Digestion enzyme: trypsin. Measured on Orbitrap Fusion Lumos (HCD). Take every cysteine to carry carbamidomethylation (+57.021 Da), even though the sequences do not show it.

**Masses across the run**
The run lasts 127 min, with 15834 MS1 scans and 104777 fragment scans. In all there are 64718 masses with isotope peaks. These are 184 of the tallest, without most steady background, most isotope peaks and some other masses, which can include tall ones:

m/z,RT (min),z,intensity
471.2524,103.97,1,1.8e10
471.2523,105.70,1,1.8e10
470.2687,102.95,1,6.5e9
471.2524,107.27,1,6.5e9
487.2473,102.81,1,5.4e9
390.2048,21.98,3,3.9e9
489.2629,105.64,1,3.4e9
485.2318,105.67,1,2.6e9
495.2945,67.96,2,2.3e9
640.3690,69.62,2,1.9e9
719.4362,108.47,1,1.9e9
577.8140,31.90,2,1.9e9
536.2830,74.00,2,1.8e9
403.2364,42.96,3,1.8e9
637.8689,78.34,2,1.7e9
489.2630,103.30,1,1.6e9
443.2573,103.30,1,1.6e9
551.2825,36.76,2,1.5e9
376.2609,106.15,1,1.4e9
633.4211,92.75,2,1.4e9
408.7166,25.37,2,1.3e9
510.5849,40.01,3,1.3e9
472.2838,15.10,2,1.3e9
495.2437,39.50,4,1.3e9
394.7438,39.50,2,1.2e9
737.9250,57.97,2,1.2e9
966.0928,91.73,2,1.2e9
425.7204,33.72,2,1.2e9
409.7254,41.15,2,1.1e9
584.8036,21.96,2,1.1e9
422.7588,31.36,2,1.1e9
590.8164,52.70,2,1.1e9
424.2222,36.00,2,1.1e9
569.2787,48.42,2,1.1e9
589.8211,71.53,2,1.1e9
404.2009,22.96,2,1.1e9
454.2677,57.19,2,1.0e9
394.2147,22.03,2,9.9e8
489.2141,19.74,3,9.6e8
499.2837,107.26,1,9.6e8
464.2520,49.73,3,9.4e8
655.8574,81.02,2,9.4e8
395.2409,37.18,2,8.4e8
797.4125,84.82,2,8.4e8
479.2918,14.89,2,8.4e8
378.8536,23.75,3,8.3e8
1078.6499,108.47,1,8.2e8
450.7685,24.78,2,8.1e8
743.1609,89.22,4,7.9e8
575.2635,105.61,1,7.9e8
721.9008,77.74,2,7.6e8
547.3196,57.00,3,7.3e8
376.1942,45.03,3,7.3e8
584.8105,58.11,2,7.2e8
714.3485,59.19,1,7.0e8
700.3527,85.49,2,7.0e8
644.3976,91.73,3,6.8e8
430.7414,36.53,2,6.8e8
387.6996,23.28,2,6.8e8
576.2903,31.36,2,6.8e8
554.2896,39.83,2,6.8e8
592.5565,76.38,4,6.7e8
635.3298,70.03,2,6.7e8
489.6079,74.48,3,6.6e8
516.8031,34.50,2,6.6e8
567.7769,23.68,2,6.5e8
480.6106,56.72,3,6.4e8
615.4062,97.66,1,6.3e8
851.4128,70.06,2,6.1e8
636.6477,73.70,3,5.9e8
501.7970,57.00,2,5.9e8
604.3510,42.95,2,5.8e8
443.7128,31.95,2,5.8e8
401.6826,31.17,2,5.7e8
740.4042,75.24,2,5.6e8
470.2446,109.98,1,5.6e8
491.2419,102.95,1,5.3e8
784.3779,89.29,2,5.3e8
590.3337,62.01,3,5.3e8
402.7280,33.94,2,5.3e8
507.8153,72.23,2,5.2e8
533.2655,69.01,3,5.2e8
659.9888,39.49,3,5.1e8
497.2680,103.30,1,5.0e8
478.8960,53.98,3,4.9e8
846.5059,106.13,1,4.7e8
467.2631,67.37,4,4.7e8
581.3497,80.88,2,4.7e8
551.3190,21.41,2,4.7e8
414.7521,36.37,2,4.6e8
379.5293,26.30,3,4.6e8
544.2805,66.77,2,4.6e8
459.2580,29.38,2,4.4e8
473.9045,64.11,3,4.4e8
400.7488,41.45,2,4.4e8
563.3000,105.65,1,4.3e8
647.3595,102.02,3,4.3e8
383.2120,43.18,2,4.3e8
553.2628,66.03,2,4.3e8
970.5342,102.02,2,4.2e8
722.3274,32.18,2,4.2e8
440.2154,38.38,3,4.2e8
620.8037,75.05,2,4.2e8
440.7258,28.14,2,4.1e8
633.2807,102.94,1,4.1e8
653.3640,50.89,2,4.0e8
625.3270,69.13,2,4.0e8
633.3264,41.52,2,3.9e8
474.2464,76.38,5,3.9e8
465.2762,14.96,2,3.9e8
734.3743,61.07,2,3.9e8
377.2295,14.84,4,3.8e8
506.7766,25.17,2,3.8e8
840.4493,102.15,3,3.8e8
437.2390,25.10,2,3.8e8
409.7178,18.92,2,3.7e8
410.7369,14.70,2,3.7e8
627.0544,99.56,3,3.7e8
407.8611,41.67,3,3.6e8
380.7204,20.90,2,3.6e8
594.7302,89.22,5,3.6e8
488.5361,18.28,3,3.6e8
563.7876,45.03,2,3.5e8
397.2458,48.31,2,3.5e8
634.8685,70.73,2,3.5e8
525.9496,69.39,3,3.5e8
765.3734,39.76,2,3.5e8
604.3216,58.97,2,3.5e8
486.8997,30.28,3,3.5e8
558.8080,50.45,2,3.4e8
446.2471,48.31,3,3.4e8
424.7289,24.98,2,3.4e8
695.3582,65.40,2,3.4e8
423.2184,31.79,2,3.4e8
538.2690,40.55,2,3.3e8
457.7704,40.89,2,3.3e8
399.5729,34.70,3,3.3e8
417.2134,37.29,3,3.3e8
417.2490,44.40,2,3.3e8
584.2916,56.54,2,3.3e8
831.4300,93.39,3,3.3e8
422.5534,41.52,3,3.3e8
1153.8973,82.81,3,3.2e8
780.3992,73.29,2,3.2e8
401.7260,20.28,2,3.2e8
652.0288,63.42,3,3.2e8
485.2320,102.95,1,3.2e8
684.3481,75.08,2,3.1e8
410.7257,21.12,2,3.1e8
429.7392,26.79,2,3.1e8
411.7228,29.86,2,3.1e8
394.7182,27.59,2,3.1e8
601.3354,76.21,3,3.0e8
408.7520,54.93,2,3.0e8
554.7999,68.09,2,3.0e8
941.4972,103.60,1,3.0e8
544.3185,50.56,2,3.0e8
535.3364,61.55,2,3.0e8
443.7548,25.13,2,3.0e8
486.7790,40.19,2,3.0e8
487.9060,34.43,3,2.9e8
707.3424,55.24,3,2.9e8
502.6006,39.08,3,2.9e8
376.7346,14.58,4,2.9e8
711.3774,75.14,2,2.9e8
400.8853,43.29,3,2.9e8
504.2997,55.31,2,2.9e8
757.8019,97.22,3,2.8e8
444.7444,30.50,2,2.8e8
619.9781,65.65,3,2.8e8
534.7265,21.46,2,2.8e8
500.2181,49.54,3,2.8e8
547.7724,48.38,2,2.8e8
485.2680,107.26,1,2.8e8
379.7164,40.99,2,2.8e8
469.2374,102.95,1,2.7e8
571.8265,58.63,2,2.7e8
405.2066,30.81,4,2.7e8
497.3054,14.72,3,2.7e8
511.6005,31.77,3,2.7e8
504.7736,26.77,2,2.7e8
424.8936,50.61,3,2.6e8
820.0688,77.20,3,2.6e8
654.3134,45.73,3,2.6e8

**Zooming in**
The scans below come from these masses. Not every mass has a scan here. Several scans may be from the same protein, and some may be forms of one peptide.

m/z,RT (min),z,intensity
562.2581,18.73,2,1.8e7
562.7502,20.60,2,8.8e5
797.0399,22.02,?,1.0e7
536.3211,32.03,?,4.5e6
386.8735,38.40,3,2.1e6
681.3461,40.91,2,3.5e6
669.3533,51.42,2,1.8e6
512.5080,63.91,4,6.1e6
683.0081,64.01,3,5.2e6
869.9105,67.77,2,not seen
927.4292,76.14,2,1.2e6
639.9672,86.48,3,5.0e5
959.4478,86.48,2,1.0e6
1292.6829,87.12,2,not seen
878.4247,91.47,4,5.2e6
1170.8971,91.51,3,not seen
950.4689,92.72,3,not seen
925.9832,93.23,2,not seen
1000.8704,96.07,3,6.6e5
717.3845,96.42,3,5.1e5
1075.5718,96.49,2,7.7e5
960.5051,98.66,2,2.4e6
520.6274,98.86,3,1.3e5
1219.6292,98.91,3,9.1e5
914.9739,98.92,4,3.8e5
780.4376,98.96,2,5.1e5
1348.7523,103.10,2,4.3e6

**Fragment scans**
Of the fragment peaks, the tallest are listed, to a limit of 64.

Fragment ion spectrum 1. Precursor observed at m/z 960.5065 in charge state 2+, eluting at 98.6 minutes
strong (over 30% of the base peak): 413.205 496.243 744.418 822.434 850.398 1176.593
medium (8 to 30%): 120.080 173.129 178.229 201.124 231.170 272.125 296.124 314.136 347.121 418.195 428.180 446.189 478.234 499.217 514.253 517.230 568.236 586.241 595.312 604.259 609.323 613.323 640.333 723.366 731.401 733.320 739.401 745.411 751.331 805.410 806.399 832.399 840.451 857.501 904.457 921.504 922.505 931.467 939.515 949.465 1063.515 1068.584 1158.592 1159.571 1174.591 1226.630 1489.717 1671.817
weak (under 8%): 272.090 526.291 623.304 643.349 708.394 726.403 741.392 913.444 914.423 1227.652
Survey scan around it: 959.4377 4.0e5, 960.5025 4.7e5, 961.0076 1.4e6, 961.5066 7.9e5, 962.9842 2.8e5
Annotated peaks:
- 231.170: y2
- 744.418: y7
- 857.501: y8
- 347.121: b4
- 446.189: b5
- 517.230: b6
- 604.259: b7
- 751.331: b8
- 850.398: b9
- 949.465: b10
- 1063.515: b11
- 1176.593: b12
- 1489.717: b15
- 726.403: y7-18
- 272.090: b3-18
- 428.180: b5-18
- 499.217: b6-18
- 586.241: b7-18
- 733.320: b8-18
- 1158.592: b12-18
- 1159.571: b12-17
- 1671.817: b17-18
- 418.195: a5
- 173.129: VT-28 internal
- 201.124: VT internal
- 272.125: DGV internal
- 296.124: PSE-18 internal
- 314.136: PSE internal
- 413.205: PSEV internal
- 514.253: PSEVT internal
- 613.323: PSEVTV internal
- 120.080: immonium F
Proposed peptides: {"SSDGVASFVVNLPSEVTVL": 0.99}

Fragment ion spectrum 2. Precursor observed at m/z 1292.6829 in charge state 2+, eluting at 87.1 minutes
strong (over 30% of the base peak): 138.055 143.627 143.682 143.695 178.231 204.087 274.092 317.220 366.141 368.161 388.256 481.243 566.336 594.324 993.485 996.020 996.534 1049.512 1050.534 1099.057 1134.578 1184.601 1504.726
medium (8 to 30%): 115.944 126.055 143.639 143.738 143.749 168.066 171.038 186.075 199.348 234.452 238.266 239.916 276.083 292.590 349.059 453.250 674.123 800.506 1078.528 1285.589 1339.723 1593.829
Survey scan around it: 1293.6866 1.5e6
Annotated peaks:
- 317.220: y3
- 388.256: y4
- 996.020: y18^2
- 368.161: b3
- 481.243: b4
- 594.324: b5
- 1339.723: b11
- 1049.512: b18^2
- 1099.057: b19^2
- 1134.578: b20^2
- 453.250: a4
- 566.336: a5
Proposed peptides: {"YGFLLPESYIRPTCSEALVAVAK": 0.90}

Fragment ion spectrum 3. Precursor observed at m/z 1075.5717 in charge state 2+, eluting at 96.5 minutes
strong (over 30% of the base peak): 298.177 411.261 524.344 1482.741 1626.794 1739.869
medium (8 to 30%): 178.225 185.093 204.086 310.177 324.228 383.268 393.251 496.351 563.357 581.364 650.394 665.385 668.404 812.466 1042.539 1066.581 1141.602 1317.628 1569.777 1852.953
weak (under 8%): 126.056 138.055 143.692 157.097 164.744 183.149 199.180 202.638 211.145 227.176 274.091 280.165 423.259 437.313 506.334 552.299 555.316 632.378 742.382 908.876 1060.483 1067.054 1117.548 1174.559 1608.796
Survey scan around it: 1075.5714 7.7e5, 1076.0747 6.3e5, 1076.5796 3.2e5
Annotated peaks:
- 310.177: y2
- 423.259: y3
- 552.299: y4
- 665.385: y5
- 812.466: y6
- 1042.539: y8
- 1141.602: y9
- 1482.741: y12
- 1569.777: y13
- 1626.794: y14
- 1739.869: y15
- 1852.953: y16
- 185.093: b2
- 298.177: b3
- 411.261: b4
- 524.344: b5
- 581.364: b6
- 668.404: b7
- 1608.796: y14-18
- 280.165: b3-18
- 393.251: b4-18
- 506.334: b5-18
- 563.357: b6-18
- 650.394: b7-18
- 157.097: a2
- 383.268: a4
- 496.351: a5
- 1066.581: p-18^2
- 1067.054: p-17^2
- 183.149: PI-28 internal
- 199.180: II-28 internal
- 211.145: PI internal
- 227.176: II internal
- 324.228: PII internal
- 437.313: PIIL internal
Proposed peptides: {"SPIILGSPEDVTEFLEIYK": 0.99}

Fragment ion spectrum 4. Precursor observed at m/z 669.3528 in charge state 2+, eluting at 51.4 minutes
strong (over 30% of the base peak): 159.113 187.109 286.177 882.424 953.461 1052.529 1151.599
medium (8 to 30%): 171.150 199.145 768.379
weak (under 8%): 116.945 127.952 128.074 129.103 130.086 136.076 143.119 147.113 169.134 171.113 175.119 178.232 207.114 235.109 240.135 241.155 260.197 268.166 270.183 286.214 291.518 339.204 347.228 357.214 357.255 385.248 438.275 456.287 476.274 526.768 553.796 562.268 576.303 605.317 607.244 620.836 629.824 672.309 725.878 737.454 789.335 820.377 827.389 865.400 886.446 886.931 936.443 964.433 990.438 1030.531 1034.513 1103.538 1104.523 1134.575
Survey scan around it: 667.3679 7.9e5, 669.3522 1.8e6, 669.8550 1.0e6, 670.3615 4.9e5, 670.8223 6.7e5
Annotated peaks:
- 147.113: y1
- 260.197: y2
- 347.228: y3
- 476.274: y4
- 605.317: y5
- 768.379: y6
- 882.424: y7
- 953.461: y8
- 1052.529: y9
- 526.768: y9^2
- 1151.599: y10
- 576.303: y10^2
- 187.109: b2
- 286.177: b3
- 385.248: b4
- 456.287: b5
- 129.103: y1-18
- 130.086: y1-17
- 865.400: y7-17
- 936.443: y8-17
- 1034.513: y9-18
- 1134.575: y10-17
- 268.166: b3-18
- 438.275: b5-18
- 159.113: a2
- 143.119: VA-28 internal
- 171.113: VA internal
- 171.150: VV-28 internal
- 199.145: VV internal
- 270.183: VVA internal
- 136.076: immonium Y
Proposed peptides: {"SVVVANYEESIK": 0.99}

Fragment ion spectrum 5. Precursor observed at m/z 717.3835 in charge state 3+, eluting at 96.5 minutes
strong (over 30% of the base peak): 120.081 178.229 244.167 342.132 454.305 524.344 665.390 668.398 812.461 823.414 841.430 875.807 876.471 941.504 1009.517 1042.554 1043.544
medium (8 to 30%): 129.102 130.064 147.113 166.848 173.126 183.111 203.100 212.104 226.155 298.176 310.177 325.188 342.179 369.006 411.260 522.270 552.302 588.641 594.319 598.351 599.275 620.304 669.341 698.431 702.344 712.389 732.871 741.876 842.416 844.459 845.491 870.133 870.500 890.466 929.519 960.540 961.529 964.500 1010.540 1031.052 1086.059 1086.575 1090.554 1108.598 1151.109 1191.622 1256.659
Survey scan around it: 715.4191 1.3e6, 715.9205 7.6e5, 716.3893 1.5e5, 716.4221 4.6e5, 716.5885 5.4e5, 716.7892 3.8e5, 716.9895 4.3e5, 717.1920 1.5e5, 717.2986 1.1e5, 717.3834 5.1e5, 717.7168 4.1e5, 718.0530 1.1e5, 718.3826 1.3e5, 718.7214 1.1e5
The same neutral mass as scan 3, in a different charge state and at about the same time. Shared peaks include scan 3's b4, b5, b7, y2, y4, y5, y6 and y8.
Annotated peaks:
- 147.113: y1
- 310.177: y2
- 552.302: y4
- 665.390: y5
- 812.461: y6
- 941.504: y7
- 1042.554: y8
- 1256.659: y10
- 741.876: y12^2
- 298.176: b3
- 411.260: b4
- 524.344: b5
- 668.398: b7
- 1009.517: b10
- 1108.598: b11
- 129.102: y1-18
- 620.304: y10-17^2
- 732.871: y12-18^2
- 876.471: b9-18
- 1191.622: b12-18
- 342.132: PED internal
- 120.081: immonium F
Proposed peptides: {"SPIILGSPEDVTEFLEIYK": 0.99}

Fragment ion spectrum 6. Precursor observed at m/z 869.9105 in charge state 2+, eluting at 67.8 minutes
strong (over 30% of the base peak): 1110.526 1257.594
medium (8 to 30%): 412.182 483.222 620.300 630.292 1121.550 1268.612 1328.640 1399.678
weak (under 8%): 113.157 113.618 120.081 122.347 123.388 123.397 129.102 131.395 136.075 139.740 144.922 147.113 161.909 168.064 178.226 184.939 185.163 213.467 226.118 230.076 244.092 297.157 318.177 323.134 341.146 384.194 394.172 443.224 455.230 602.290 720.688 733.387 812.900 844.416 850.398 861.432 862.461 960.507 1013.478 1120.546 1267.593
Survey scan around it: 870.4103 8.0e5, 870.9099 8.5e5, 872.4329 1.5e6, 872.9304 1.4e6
Annotated peaks:
- 147.113: y1
- 318.177: y3
- 620.300: y7
- 733.387: y8
- 861.432: y9
- 960.507: y10
- 1120.546: y11
- 1267.593: y12
- 812.900: y15^2
- 230.076: b3
- 129.102: y1-18
- 602.290: y7-18
- 844.416: y9-17
- 120.081: immonium F
Proposed peptides: {"GGDQ(deam)LFCVQIGSSANGK": 0.85}

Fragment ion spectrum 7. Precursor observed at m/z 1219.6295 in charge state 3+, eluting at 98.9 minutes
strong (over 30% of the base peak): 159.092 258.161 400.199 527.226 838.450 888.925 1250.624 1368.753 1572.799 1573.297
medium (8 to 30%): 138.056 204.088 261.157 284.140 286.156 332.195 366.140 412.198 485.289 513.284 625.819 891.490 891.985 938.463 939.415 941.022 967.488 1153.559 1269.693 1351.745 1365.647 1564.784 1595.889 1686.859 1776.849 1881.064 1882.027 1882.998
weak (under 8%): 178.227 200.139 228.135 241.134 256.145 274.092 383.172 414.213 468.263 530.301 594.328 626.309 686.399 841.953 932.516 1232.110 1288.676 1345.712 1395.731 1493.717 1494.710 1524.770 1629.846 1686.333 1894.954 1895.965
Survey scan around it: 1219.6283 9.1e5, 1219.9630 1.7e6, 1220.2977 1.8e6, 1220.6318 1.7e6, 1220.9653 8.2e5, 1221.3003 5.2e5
Annotated peaks:
- 261.157: y3
- 332.195: y4
- 594.328: y6
- 838.450: y8
- 967.488: y9
- 1153.559: y10
- 1250.624: y11
- 625.819: y11^2
- 1365.647: y12
- 1493.717: y13
- 1776.849: y15
- 888.925: y15^2
- 938.463: y16^2
- 1572.799: y27^2
- 286.156: b2
- 400.199: b3
- 513.284: b4
- 1351.745: b11
- 841.953: b14^2
- 891.490: b15^2
- 1881.064: b16
- 941.022: b16^2
- 1345.712: b22^2
- 383.172: b3-17
- 932.516: b16-17^2
- 258.161: a2
- 485.289: a4
- 200.139: NL-28 internal
- 228.135: NL internal
- 256.145: PW-28 internal
- 284.140: PW internal
- 412.198: PWQ internal
- 527.226: PWQD internal
- 530.301: PAYVV internal
- 159.092: immonium W
- 891.985: b15^2 isotope
- 1494.710: y13 isotope
- 1573.297: y27^2 isotope
Proposed peptides: {"WVNLPEETLLRPAYVVPWQDPWEPFYVAGGK": 0.99}

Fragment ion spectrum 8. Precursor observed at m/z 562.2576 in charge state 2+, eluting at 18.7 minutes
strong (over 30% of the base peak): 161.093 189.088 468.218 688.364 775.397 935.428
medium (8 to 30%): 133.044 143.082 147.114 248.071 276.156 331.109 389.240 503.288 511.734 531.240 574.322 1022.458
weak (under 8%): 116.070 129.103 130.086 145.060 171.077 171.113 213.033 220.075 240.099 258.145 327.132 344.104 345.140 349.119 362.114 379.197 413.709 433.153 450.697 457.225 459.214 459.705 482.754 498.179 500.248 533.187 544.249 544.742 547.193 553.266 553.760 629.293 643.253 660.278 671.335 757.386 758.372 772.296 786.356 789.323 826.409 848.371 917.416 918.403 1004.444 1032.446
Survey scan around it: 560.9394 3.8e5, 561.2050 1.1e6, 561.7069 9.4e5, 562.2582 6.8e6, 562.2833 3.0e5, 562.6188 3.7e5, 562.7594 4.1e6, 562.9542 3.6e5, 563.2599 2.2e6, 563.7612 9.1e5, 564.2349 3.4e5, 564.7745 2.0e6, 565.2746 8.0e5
Annotated peaks:
- 147.114: y1
- 276.156: y2
- 389.240: y3
- 503.288: y4
- 574.322: y5
- 688.364: y6
- 775.397: y7
- 935.428: y8
- 468.218: y8^2
- 1022.458: y9
- 511.734: y9^2
- 189.088: b2
- 349.119: b3
- 129.103: y1-18
- 130.086: y1-17
- 258.145: y2-18
- 671.335: y6-17
- 757.386: y7-18
- 758.372: y7-17
- 379.197: y7-18^2
- 917.416: y8-18
- 918.403: y8-17
- 459.214: y8-18^2
- 459.705: y8-17^2
- 1004.444: y9-18
- 171.077: b2-18
- 331.109: b3-18
- 161.093: a2
- 220.075: SC-28 internal
- 248.071: SC internal
- 344.104: CSN-18 internal
- 362.114: CSN internal
- 433.153: CSNA internal
- 133.044: immonium C(cam)
Proposed peptides: {"TSCSNANLEK": 0.99}

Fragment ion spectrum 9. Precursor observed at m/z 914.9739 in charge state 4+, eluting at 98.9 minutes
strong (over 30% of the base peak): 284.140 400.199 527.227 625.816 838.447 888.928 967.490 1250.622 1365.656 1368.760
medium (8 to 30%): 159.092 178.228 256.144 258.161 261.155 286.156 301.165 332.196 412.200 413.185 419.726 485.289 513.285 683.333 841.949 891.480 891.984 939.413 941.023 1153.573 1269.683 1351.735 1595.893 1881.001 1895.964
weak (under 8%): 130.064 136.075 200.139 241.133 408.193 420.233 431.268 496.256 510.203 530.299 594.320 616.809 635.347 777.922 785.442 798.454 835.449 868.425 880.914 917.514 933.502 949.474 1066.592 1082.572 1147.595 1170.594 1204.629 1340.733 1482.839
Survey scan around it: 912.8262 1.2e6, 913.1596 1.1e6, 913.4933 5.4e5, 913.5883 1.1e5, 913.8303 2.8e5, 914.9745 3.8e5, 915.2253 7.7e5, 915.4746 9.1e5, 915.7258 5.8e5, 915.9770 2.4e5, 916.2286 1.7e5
The same neutral mass as scan 7, in a different charge state and at about the same time. Recurring here: scan 7's y6, y8, y9, y10, y11, y11^2, y12 and y15^2.
Annotated peaks:
- 261.155: y3
- 332.196: y4
- 431.268: y5
- 594.320: y6
- 838.447: y8
- 419.726: y8^2
- 967.490: y9
- 1153.573: y10
- 1250.622: y11
- 625.816: y11^2
- 1365.656: y12
- 683.333: y12^2
- 888.928: y15^2
- 286.156: b2
- 400.199: b3
- 513.285: b4
- 868.425: b7
- 1082.572: b9
- 1351.735: b11
- 841.949: b14^2
- 891.480: b15^2
- 1881.001: b16
- 941.023: b16^2
- 949.474: y9-18
- 616.809: y11-18^2
- 496.256: b4-17
- 258.161: a2
- 485.289: a4
- 256.144: PW-28 internal
- 284.140: PW internal
- 408.193: PFY internal
- 412.200: PWQ internal
- 413.185: PWE internal
- 527.227: PWQD internal
- 530.299: PAYVV internal
- 136.075: immonium Y
- 159.092: immonium W
- 891.984: b15^2 isotope
Proposed peptides: {"WVNLPEETLLRPAYVVPWQDPWEPFYVAGGK": 0.99}

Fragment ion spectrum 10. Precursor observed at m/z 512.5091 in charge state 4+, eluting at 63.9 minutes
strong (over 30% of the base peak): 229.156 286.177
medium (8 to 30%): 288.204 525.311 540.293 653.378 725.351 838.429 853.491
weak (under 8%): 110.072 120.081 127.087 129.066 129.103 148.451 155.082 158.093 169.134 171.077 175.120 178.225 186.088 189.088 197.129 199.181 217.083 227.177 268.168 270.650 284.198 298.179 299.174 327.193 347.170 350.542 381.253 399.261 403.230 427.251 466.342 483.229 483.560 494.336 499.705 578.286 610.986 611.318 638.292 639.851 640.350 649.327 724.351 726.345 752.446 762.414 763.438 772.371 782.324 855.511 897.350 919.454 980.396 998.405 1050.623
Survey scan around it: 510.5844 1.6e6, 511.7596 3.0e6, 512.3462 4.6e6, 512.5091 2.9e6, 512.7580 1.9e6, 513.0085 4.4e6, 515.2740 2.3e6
Annotated peaks:
- 175.120: y1
- 288.204: y2
- 403.230: y3
- 540.293: y4
- 270.650: y4^2
- 653.378: y5
- 327.193: y5^2
- 752.446: y6
- 853.491: y7
- 427.251: y7^2
- 525.311: y9^2
- 350.542: y9^3
- 639.851: y12^2
- 610.986: y17^3
- 649.327: y18^3
- 217.083: b2
- 638.292: b6
- 998.405: b10
- 499.705: b10^2
- 158.093: y1-17
- 980.396: b10-18
- 189.088: a2
- 298.179: PVT internal
- 110.072: immonium H
- 640.350: y12^2 isotope
Proposed peptides: {"TDGLHNMGGDPVTVIHDIR": 0.99}

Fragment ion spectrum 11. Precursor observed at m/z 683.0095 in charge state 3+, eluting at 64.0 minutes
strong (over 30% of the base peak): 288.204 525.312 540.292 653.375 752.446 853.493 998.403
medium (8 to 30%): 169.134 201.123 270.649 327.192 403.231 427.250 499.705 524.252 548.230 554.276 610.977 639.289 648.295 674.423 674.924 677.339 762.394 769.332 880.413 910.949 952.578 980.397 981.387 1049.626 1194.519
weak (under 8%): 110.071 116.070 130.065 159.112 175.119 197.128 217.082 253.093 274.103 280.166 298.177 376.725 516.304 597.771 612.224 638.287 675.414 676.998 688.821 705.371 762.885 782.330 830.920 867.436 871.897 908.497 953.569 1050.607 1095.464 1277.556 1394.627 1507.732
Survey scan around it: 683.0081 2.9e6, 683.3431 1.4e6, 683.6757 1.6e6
Same neutral mass as scan 10, at another charge and at about the same time. Recurring here: scan 10's y4, y4^2, y5, y5^2, y6, y7, y7^2 and y9^2.
Annotated peaks:
- 175.119: y1
- 288.204: y2
- 403.231: y3
- 540.292: y4
- 270.649: y4^2
- 653.375: y5
- 327.192: y5^2
- 752.446: y6
- 376.725: y6^2
- 853.493: y7
- 427.250: y7^2
- 1049.626: y9
- 525.312: y9^2
- 705.371: y13^2
- 762.394: y14^2
- 830.920: y15^2
- 217.082: b2
- 274.103: b3
- 524.252: b5
- 638.287: b6
- 769.332: b7
- 998.403: b10
- 499.705: b10^2
- 1095.464: b11
- 548.230: b11^2
- 1194.519: b12
- 597.771: b12^2
- 648.295: b13^2
- 1394.627: b14
- 1507.732: b15
- 880.413: b17^2
- 516.304: y9-18^2
- 980.397: b10-18
- 981.387: b10-17
- 1277.556: b13-18
- 639.289: b13-18^2
- 688.821: b14-18^2
- 871.897: b17-17^2
- 676.998: p-18^3
- 677.339: p-17^3
- 169.134: PV-28 internal
- 197.128: PV internal
- 201.123: VT internal
- 253.093: HD internal
- 280.166: PVT-18 internal
- 298.177: PVT internal
- 110.071: immonium H
Proposed peptides: {"TDGLHNMGGDPVTVIHDIR": 0.99}

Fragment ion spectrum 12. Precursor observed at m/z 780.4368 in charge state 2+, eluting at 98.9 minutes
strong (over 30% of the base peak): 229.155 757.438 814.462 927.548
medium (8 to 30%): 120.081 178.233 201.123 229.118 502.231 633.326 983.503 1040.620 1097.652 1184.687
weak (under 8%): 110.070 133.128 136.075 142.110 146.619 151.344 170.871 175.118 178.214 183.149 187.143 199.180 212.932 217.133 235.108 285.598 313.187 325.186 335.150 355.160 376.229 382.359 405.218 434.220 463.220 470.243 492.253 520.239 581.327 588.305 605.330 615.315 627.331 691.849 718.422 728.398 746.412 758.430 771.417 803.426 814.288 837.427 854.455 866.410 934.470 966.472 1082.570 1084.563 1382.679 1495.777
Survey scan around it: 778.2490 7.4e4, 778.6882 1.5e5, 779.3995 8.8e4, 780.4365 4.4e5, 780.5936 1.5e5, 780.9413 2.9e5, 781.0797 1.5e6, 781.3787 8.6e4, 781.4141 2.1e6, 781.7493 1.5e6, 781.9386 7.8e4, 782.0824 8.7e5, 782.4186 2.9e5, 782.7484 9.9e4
Annotated peaks:
- 175.118: y1
- 335.150: y2
- 434.220: y3
- 757.438: y6
- 814.462: y7
- 927.548: y8
- 1040.620: y9
- 1097.652: y10
- 1184.687: y11
- 229.118: b2
- 463.220: b4
- 520.239: b5
- 633.326: b6
- 746.412: b7
- 803.426: b8
- 502.231: b5-18
- 615.315: b6-18
- 728.398: b7-18
- 201.123: a2
- 605.330: a6
- 235.108: FS internal
- 120.081: immonium F
Proposed peptides: {"DLFSGLIGPLIVCR": 0.99}

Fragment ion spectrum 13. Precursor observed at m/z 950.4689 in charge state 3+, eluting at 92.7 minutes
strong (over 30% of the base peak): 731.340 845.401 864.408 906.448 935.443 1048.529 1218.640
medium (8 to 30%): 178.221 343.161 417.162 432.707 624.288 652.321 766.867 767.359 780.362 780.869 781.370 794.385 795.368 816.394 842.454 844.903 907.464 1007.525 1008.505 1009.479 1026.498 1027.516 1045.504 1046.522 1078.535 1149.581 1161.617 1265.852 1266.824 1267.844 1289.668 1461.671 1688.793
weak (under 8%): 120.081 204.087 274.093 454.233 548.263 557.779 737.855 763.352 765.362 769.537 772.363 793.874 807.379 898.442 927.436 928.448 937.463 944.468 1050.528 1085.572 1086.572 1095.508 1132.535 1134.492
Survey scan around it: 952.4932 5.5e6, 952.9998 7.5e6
Annotated peaks:
- 652.321: y5
- 767.359: y6
- 864.408: y7
- 432.707: y7^2
- 935.443: y8
- 1048.529: y9
- 1161.617: y10
- 1218.640: y11
- 1289.668: y12
- 898.442: b8
- 1045.504: b9
- 1132.535: b10
- 624.288: b11^2
- 1461.671: b13
- 731.340: b13^2
- 780.869: b14^2
- 816.394: b15^2
- 1688.793: b16
- 844.903: b16^2
- 1046.522: y20-18^2
- 1027.516: b9-18
- 557.779: b10-18^2
- 772.363: b14-17^2
- 807.379: b15-18^2
- 944.468: p-18^3
- 343.161: DVAG internal
- 417.162: SDVD internal
- 120.081: immonium F
- 781.370: b14^2 isotope
- 845.401: b16^2 isotope
Proposed peptides: {"VDIFQHSAFSDVDVAGIIAPDAFVCR": 0.99}

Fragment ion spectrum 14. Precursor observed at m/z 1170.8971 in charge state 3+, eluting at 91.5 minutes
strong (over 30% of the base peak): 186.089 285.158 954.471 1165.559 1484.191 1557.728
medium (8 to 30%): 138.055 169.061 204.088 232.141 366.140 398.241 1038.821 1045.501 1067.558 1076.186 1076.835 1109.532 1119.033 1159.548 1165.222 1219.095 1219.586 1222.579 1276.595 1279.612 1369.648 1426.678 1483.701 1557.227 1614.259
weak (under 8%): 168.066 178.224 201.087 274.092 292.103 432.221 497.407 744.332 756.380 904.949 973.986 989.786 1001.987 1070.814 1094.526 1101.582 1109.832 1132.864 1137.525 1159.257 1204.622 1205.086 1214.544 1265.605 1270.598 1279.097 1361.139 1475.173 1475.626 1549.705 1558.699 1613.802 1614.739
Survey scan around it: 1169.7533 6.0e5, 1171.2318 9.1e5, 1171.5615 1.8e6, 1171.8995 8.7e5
Annotated peaks:
- 232.141: y2
- 744.332: y6
- 954.471: y8
- 1067.558: y9
- 1204.622: y10
- 904.949: y16^2
- 1001.987: y18^2
- 1045.501: y19^2
- 1119.033: y20^2
- 1219.095: y22^2
- 1276.595: y23^2
- 1369.648: y24^2
- 1426.678: y25^2
- 1483.701: y26^2
- 1557.227: y27^2
- 1076.186: y28^3
- 186.089: b2
- 285.158: b3
- 398.241: b4
- 1222.579: b22^2
- 1279.097: b23^2
- 1361.139: y24-17^2
- 1475.173: y26-17^2
- 169.061: b2-17
- 756.380: b7-17
- 1094.526: b20-18^2
- 1270.598: b23-17^2
- 1165.222: p-17^3
- 1165.559: p-17^3 isotope
- 1219.586: y22^2 isotope
- 1484.191: y26^2 isotope
- 1557.728: y27^2 isotope
Proposed peptides: {"GQVLFNNWDSIFSGHGGQFNTHIPIYSFDGR": 0.99}

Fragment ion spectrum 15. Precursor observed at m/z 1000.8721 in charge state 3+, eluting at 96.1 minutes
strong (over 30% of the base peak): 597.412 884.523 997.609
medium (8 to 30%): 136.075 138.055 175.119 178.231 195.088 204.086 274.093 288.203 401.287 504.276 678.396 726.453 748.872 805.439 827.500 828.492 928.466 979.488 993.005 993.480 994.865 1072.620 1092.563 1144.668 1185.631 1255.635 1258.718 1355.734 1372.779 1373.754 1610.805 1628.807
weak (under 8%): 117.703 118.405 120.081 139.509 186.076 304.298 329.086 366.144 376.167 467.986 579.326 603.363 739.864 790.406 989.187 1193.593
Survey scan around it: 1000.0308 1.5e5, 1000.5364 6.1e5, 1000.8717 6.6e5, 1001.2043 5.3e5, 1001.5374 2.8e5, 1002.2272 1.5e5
Annotated peaks:
- 175.119: y1
- 288.203: y2
- 401.287: y3
- 597.412: y5
- 726.453: y6
- 827.500: y7
- 884.523: y8
- 997.609: y9
- 1144.668: y10
- 1258.718: y11
- 195.088: b2
- 579.326: b6
- 678.396: b7
- 979.488: b10
- 1092.563: b11
- 1255.635: b12
- 928.466: b18^2
- 1355.734: y12-17
- 748.872: b15-18^2
- 993.005: b19-18^2
- 993.480: b19-17^2
- 1193.593: b23-17^2
- 994.865: p-17^3
- 120.081: immonium F
- 136.075: immonium Y
Proposed peptides: {"GHTGLLVDGELYSATLNNFLGTEPVILR picked at isotope +1": 0.99}

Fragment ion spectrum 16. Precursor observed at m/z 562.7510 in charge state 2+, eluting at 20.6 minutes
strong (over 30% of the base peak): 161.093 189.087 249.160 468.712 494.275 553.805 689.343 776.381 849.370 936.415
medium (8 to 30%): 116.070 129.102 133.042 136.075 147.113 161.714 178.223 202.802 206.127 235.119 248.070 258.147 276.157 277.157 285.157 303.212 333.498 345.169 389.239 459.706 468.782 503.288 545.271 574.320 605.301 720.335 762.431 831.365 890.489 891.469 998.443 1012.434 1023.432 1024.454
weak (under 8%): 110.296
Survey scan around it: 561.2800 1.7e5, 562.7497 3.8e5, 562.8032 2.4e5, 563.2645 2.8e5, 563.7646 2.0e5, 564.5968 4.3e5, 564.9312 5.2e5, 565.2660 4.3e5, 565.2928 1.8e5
Relative to scan 8, this peptide measures about 0.99 Da heavier. Recurring here: scan 8's b2, y1, y2, y3, y4 and y5. Moved by the same mass, divided by the ion's charge: scan 8's y6 to 689.343, y7 to 776.381, y8 to 936.415, y8^2 to 468.712, y9 to 1023.432.
Annotated peaks:
- 147.113: y1
- 276.157: y2
- 389.239: y3
- 503.288: y4
- 574.320: y5
- 689.343: y6
- 776.381: y7
- 936.415: y8
- 468.712: y8^2
- 1023.432: y9
- 189.087: b2
- 129.102: y1-18
- 258.147: y2-18
- 459.706: y8-18^2
- 161.093: a2
- 248.070: SC internal
- 133.042: immonium C(cam)
Proposed peptides: {"TSCSN(deam)ANLEK": 0.98}

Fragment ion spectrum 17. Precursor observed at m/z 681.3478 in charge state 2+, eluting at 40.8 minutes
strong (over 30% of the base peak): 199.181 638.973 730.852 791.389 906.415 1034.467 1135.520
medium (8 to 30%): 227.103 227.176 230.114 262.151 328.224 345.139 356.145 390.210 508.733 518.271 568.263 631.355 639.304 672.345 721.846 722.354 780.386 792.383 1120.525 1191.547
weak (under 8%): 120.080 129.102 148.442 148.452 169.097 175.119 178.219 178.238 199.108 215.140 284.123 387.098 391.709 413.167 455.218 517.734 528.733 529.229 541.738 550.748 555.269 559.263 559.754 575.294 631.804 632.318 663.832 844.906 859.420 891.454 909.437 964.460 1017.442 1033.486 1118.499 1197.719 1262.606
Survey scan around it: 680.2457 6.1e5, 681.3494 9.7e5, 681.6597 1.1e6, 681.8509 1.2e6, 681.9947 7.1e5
Annotated peaks:
- 175.119: y1
- 262.151: y2
- 390.210: y3
- 518.271: y4
- 631.355: y5
- 791.389: y6
- 906.415: y7
- 1034.467: y8
- 517.734: y8^2
- 1135.520: y9
- 568.263: y9^2
- 227.176: b2
- 328.224: b3
- 1017.442: y8-17
- 508.733: y8-18^2
- 1118.499: y9-17
- 559.263: y9-18^2
- 559.754: y9-17^2
- 199.181: a2
- 672.345: p-18^2
- 215.140: LT internal
- 230.114: TQ internal
- 345.139: TQD internal
Proposed peptides: {"LLTQDCLQQSR": 0.99}

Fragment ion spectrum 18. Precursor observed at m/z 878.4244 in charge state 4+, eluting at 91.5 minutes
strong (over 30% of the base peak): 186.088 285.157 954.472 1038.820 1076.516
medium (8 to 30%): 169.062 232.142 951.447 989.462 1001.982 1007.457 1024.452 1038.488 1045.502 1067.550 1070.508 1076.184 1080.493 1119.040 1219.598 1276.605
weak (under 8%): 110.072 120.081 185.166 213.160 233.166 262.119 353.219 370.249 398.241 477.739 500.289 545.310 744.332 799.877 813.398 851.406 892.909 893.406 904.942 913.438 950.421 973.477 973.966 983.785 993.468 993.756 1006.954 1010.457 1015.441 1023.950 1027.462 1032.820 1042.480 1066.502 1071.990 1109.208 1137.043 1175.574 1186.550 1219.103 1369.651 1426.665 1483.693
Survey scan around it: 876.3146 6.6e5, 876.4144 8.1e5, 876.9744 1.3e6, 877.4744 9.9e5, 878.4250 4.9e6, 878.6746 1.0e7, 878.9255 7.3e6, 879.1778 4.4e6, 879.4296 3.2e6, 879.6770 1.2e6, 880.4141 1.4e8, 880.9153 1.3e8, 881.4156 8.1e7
Same neutral mass as scan 14, in a different charge state and at about the same time. Recurring here: that scan's y19^2, y20^2, y22^2, y23^2, y24^2, y25^2, y26^2 and y28^3.
Annotated peaks:
- 232.142: y2
- 744.332: y6
- 954.472: y8
- 477.739: y8^2
- 1067.550: y9
- 904.942: y16^2
- 973.477: y17^2
- 1001.982: y18^2
- 1045.502: y19^2
- 1119.040: y20^2
- 1175.574: y21^2
- 1219.103: y22^2
- 1276.605: y23^2
- 851.406: y23^3
- 1369.651: y24^2
- 913.438: y24^3
- 1426.665: y25^2
- 951.447: y25^3
- 1483.693: y26^2
- 989.462: y26^3
- 1038.488: y27^3
- 1076.184: y28^3
- 1109.208: y29^3
- 186.088: b2
- 285.157: b3
- 398.241: b4
- 545.310: b5
- 993.468: y18-17^2
- 169.062: b2-17
- 370.249: a4
- 185.166: VL-28 internal
- 213.160: VL internal
- 262.119: FN internal
- 110.072: immonium H
- 120.081: immonium F
- 1038.820: y27^3 isotope
- 1076.516: y28^3 isotope
- 1219.598: y22^2 isotope
Proposed peptides: {"GQVLFNNWDSIFSGHGGQFNTHIPIYSFDGR": 0.99}

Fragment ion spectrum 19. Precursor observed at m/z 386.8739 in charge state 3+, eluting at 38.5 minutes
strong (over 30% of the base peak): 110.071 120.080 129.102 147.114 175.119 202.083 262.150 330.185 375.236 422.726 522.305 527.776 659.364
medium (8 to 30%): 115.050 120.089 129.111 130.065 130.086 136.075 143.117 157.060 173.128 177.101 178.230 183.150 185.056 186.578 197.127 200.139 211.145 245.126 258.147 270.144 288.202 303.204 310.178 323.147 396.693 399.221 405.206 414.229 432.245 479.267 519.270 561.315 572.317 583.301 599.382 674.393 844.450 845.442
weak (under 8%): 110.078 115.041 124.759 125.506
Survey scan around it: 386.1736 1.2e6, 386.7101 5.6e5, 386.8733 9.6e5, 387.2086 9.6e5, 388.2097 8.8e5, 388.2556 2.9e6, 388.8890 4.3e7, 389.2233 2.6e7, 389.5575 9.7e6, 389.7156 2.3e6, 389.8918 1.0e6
Annotated peaks:
- 175.119: y1
- 262.150: y2
- 375.236: y3
- 522.305: y4
- 659.364: y5
- 330.185: y5^2
- 844.450: y7
- 422.726: y7^2
- 479.267: y8^2
- 202.083: b2
- 245.126: y2-17
- 527.776: y9-17^2
- 185.056: b2-17
- 323.147: GQH internal
- 110.071: immonium H
- 120.080: immonium F
Proposed peptides: {"SNIGQHFISR": 0.99}

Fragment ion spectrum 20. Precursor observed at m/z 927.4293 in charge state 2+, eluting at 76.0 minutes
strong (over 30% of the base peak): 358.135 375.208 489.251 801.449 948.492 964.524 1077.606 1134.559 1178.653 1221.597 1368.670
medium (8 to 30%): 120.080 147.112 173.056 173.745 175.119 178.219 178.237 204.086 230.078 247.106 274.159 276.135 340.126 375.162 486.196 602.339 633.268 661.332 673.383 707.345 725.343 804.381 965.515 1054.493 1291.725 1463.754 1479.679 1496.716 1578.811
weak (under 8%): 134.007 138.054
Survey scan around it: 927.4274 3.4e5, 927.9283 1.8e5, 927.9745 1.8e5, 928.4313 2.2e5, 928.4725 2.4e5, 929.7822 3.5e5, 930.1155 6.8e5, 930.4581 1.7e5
Annotated peaks:
- 147.112: y1
- 375.208: y3
- 489.251: y4
- 602.339: y5
- 673.383: y6
- 948.492: y8
- 1134.559: y10
- 1221.597: y11
- 1368.670: y12
- 1496.716: y13
- 173.056: b2
- 230.078: b3
- 358.135: b4
- 486.196: b5
- 633.268: b6
- 1479.679: b14
- 804.381: y14-17^2
- 340.126: b4-18
- 120.080: immonium F
Proposed peptides: {"DGGQQFSGEFQALNPMK": 0.99}
Further peaks fit a co-eluting peptide: FQDGDLTLYQSNAILR (2+, m/z 927.48): y1 175.119, b2 276.135, y8 964.524, y9 1077.606, y10 1178.653, y14 1578.811

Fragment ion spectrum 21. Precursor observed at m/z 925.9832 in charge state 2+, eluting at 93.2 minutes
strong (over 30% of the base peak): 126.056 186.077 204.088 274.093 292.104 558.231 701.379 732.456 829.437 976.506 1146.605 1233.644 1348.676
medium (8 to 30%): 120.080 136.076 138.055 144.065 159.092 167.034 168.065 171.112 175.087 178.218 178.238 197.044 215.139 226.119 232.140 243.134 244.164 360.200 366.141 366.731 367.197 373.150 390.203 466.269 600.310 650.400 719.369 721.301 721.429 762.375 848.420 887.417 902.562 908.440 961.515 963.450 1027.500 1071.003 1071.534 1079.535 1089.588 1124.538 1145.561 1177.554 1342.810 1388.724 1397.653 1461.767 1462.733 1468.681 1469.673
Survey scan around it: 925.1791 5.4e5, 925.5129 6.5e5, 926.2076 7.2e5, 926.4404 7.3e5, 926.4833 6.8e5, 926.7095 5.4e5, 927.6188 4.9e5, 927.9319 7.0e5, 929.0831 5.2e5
Annotated peaks:
- 232.140: y2
- 360.200: y3
- 701.379: y6
- 829.437: y7
- 976.506: y8
- 1089.588: y9
- 1146.605: y10
- 1233.644: y11
- 1348.676: y12
- 1461.767: y13
- 243.134: b2
- 390.203: b3
- 762.375: b7
- 600.310: b5-18
- 215.139: a2
- 120.080: immonium F
Proposed peptides: {"ELFLDSGIFQPMLQGR": 0.99}

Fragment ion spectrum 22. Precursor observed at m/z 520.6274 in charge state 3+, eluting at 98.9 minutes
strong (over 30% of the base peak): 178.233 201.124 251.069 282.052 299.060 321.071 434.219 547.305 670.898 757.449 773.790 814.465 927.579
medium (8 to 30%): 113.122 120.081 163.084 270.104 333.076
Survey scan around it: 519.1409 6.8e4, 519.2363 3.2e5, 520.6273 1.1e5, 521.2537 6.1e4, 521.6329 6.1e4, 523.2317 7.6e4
The same neutral mass as scan 12, at another charge and at about the same time. The peaks in common include that scan's y3, y6 and y7.
Annotated peaks:
- 434.219: y3
- 547.305: y4
- 757.449: y6
- 814.465: y7
- 201.124: a2
- 120.081: immonium F
Proposed peptides: {"DLFSGLIGPLIVCR": 0.90}

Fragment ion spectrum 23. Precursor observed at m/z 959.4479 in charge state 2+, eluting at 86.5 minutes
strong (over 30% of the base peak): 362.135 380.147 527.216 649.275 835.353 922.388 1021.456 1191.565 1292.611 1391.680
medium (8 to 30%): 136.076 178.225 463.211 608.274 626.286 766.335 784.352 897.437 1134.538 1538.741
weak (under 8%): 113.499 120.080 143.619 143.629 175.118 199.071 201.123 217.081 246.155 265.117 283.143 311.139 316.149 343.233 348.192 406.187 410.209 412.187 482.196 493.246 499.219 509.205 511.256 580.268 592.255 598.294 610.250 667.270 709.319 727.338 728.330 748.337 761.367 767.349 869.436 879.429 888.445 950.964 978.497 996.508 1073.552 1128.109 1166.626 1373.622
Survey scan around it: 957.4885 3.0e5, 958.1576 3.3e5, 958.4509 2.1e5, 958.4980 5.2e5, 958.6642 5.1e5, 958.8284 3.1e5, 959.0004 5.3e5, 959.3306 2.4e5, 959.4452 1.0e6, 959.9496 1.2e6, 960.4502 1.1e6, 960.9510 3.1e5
Annotated peaks:
- 175.118: y1
- 246.155: y2
- 406.187: y3
- 463.211: y4
- 592.255: y5
- 649.275: y6
- 835.353: y7
- 922.388: y8
- 1021.456: y9
- 1134.538: y10
- 1191.565: y11
- 1292.611: y12
- 1391.680: y13
- 1538.741: y14
- 217.081: b2
- 380.147: b3
- 527.216: b4
- 626.286: b5
- 727.338: b6
- 784.352: b7
- 897.437: b8
- 996.508: b9
- 761.367: y14-17^2
- 199.071: b2-18
- 362.135: b3-18
- 509.205: b4-18
- 608.274: b5-18
- 709.319: b6-18
- 766.335: b7-18
- 879.429: b8-18
- 978.497: b9-18
- 499.219: a4
- 598.294: a5
- 201.123: VT internal
- 265.117: TY internal
- 283.143: YF-28 internal
- 311.139: YF internal
- 348.192: FVT internal
- 410.209: YFV internal
- 412.187: TYF internal
- 511.256: TYFV internal
- 120.080: immonium F
- 136.076: immonium Y
Proposed peptides: {"DTYFVTGIVSWGEGCAR": 0.99}

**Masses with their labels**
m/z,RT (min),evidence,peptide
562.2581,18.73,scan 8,TSCSNANLEK
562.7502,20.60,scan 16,TSCSN(deam)ANLEK
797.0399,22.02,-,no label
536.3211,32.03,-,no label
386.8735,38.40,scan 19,SNIGQHFISR
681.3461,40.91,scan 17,LLTQDCLQQSR
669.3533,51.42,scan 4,SVVVANYEESIK
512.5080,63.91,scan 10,TDGLHNMGGDPVTVIHDIR
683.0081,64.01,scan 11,TDGLHNMGGDPVTVIHDIR
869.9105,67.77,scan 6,GGDQ(deam)LFCVQIGSSANGK
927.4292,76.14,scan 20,DGGQQFSGEFQALNPMK
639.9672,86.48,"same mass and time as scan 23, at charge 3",DTYFVTGIVSWGEGCAR
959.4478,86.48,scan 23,DTYFVTGIVSWGEGCAR
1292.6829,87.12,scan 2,YGFLLPESYIRPTCSEALVAVAK
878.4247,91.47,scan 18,GQVLFNNWDSIFSGHGGQFNTHIPIYSFDGR
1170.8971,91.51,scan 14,GQVLFNNWDSIFSGHGGQFNTHIPIYSFDGR
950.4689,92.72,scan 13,VDIFQHSAFSDVDVAGIIAPDAFVCR
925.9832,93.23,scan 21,ELFLDSGIFQPMLQGR
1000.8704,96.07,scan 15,GHTGLLVDGELYSATLNNFLGTEPVILR picked at isotope +1
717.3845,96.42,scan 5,SPIILGSPEDVTEFLEIYK
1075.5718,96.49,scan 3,SPIILGSPEDVTEFLEIYK
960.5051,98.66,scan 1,SSDGVASFVVNLPSEVTVL
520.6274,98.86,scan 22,DLFSGLIGPLIVCR
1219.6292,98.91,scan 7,WVNLPEETLLRPAYVVPWQDPWEPFYVAGGK
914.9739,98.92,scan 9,WVNLPEETLLRPAYVVPWQDPWEPFYVAGGK
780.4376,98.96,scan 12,DLFSGLIGPLIVCR
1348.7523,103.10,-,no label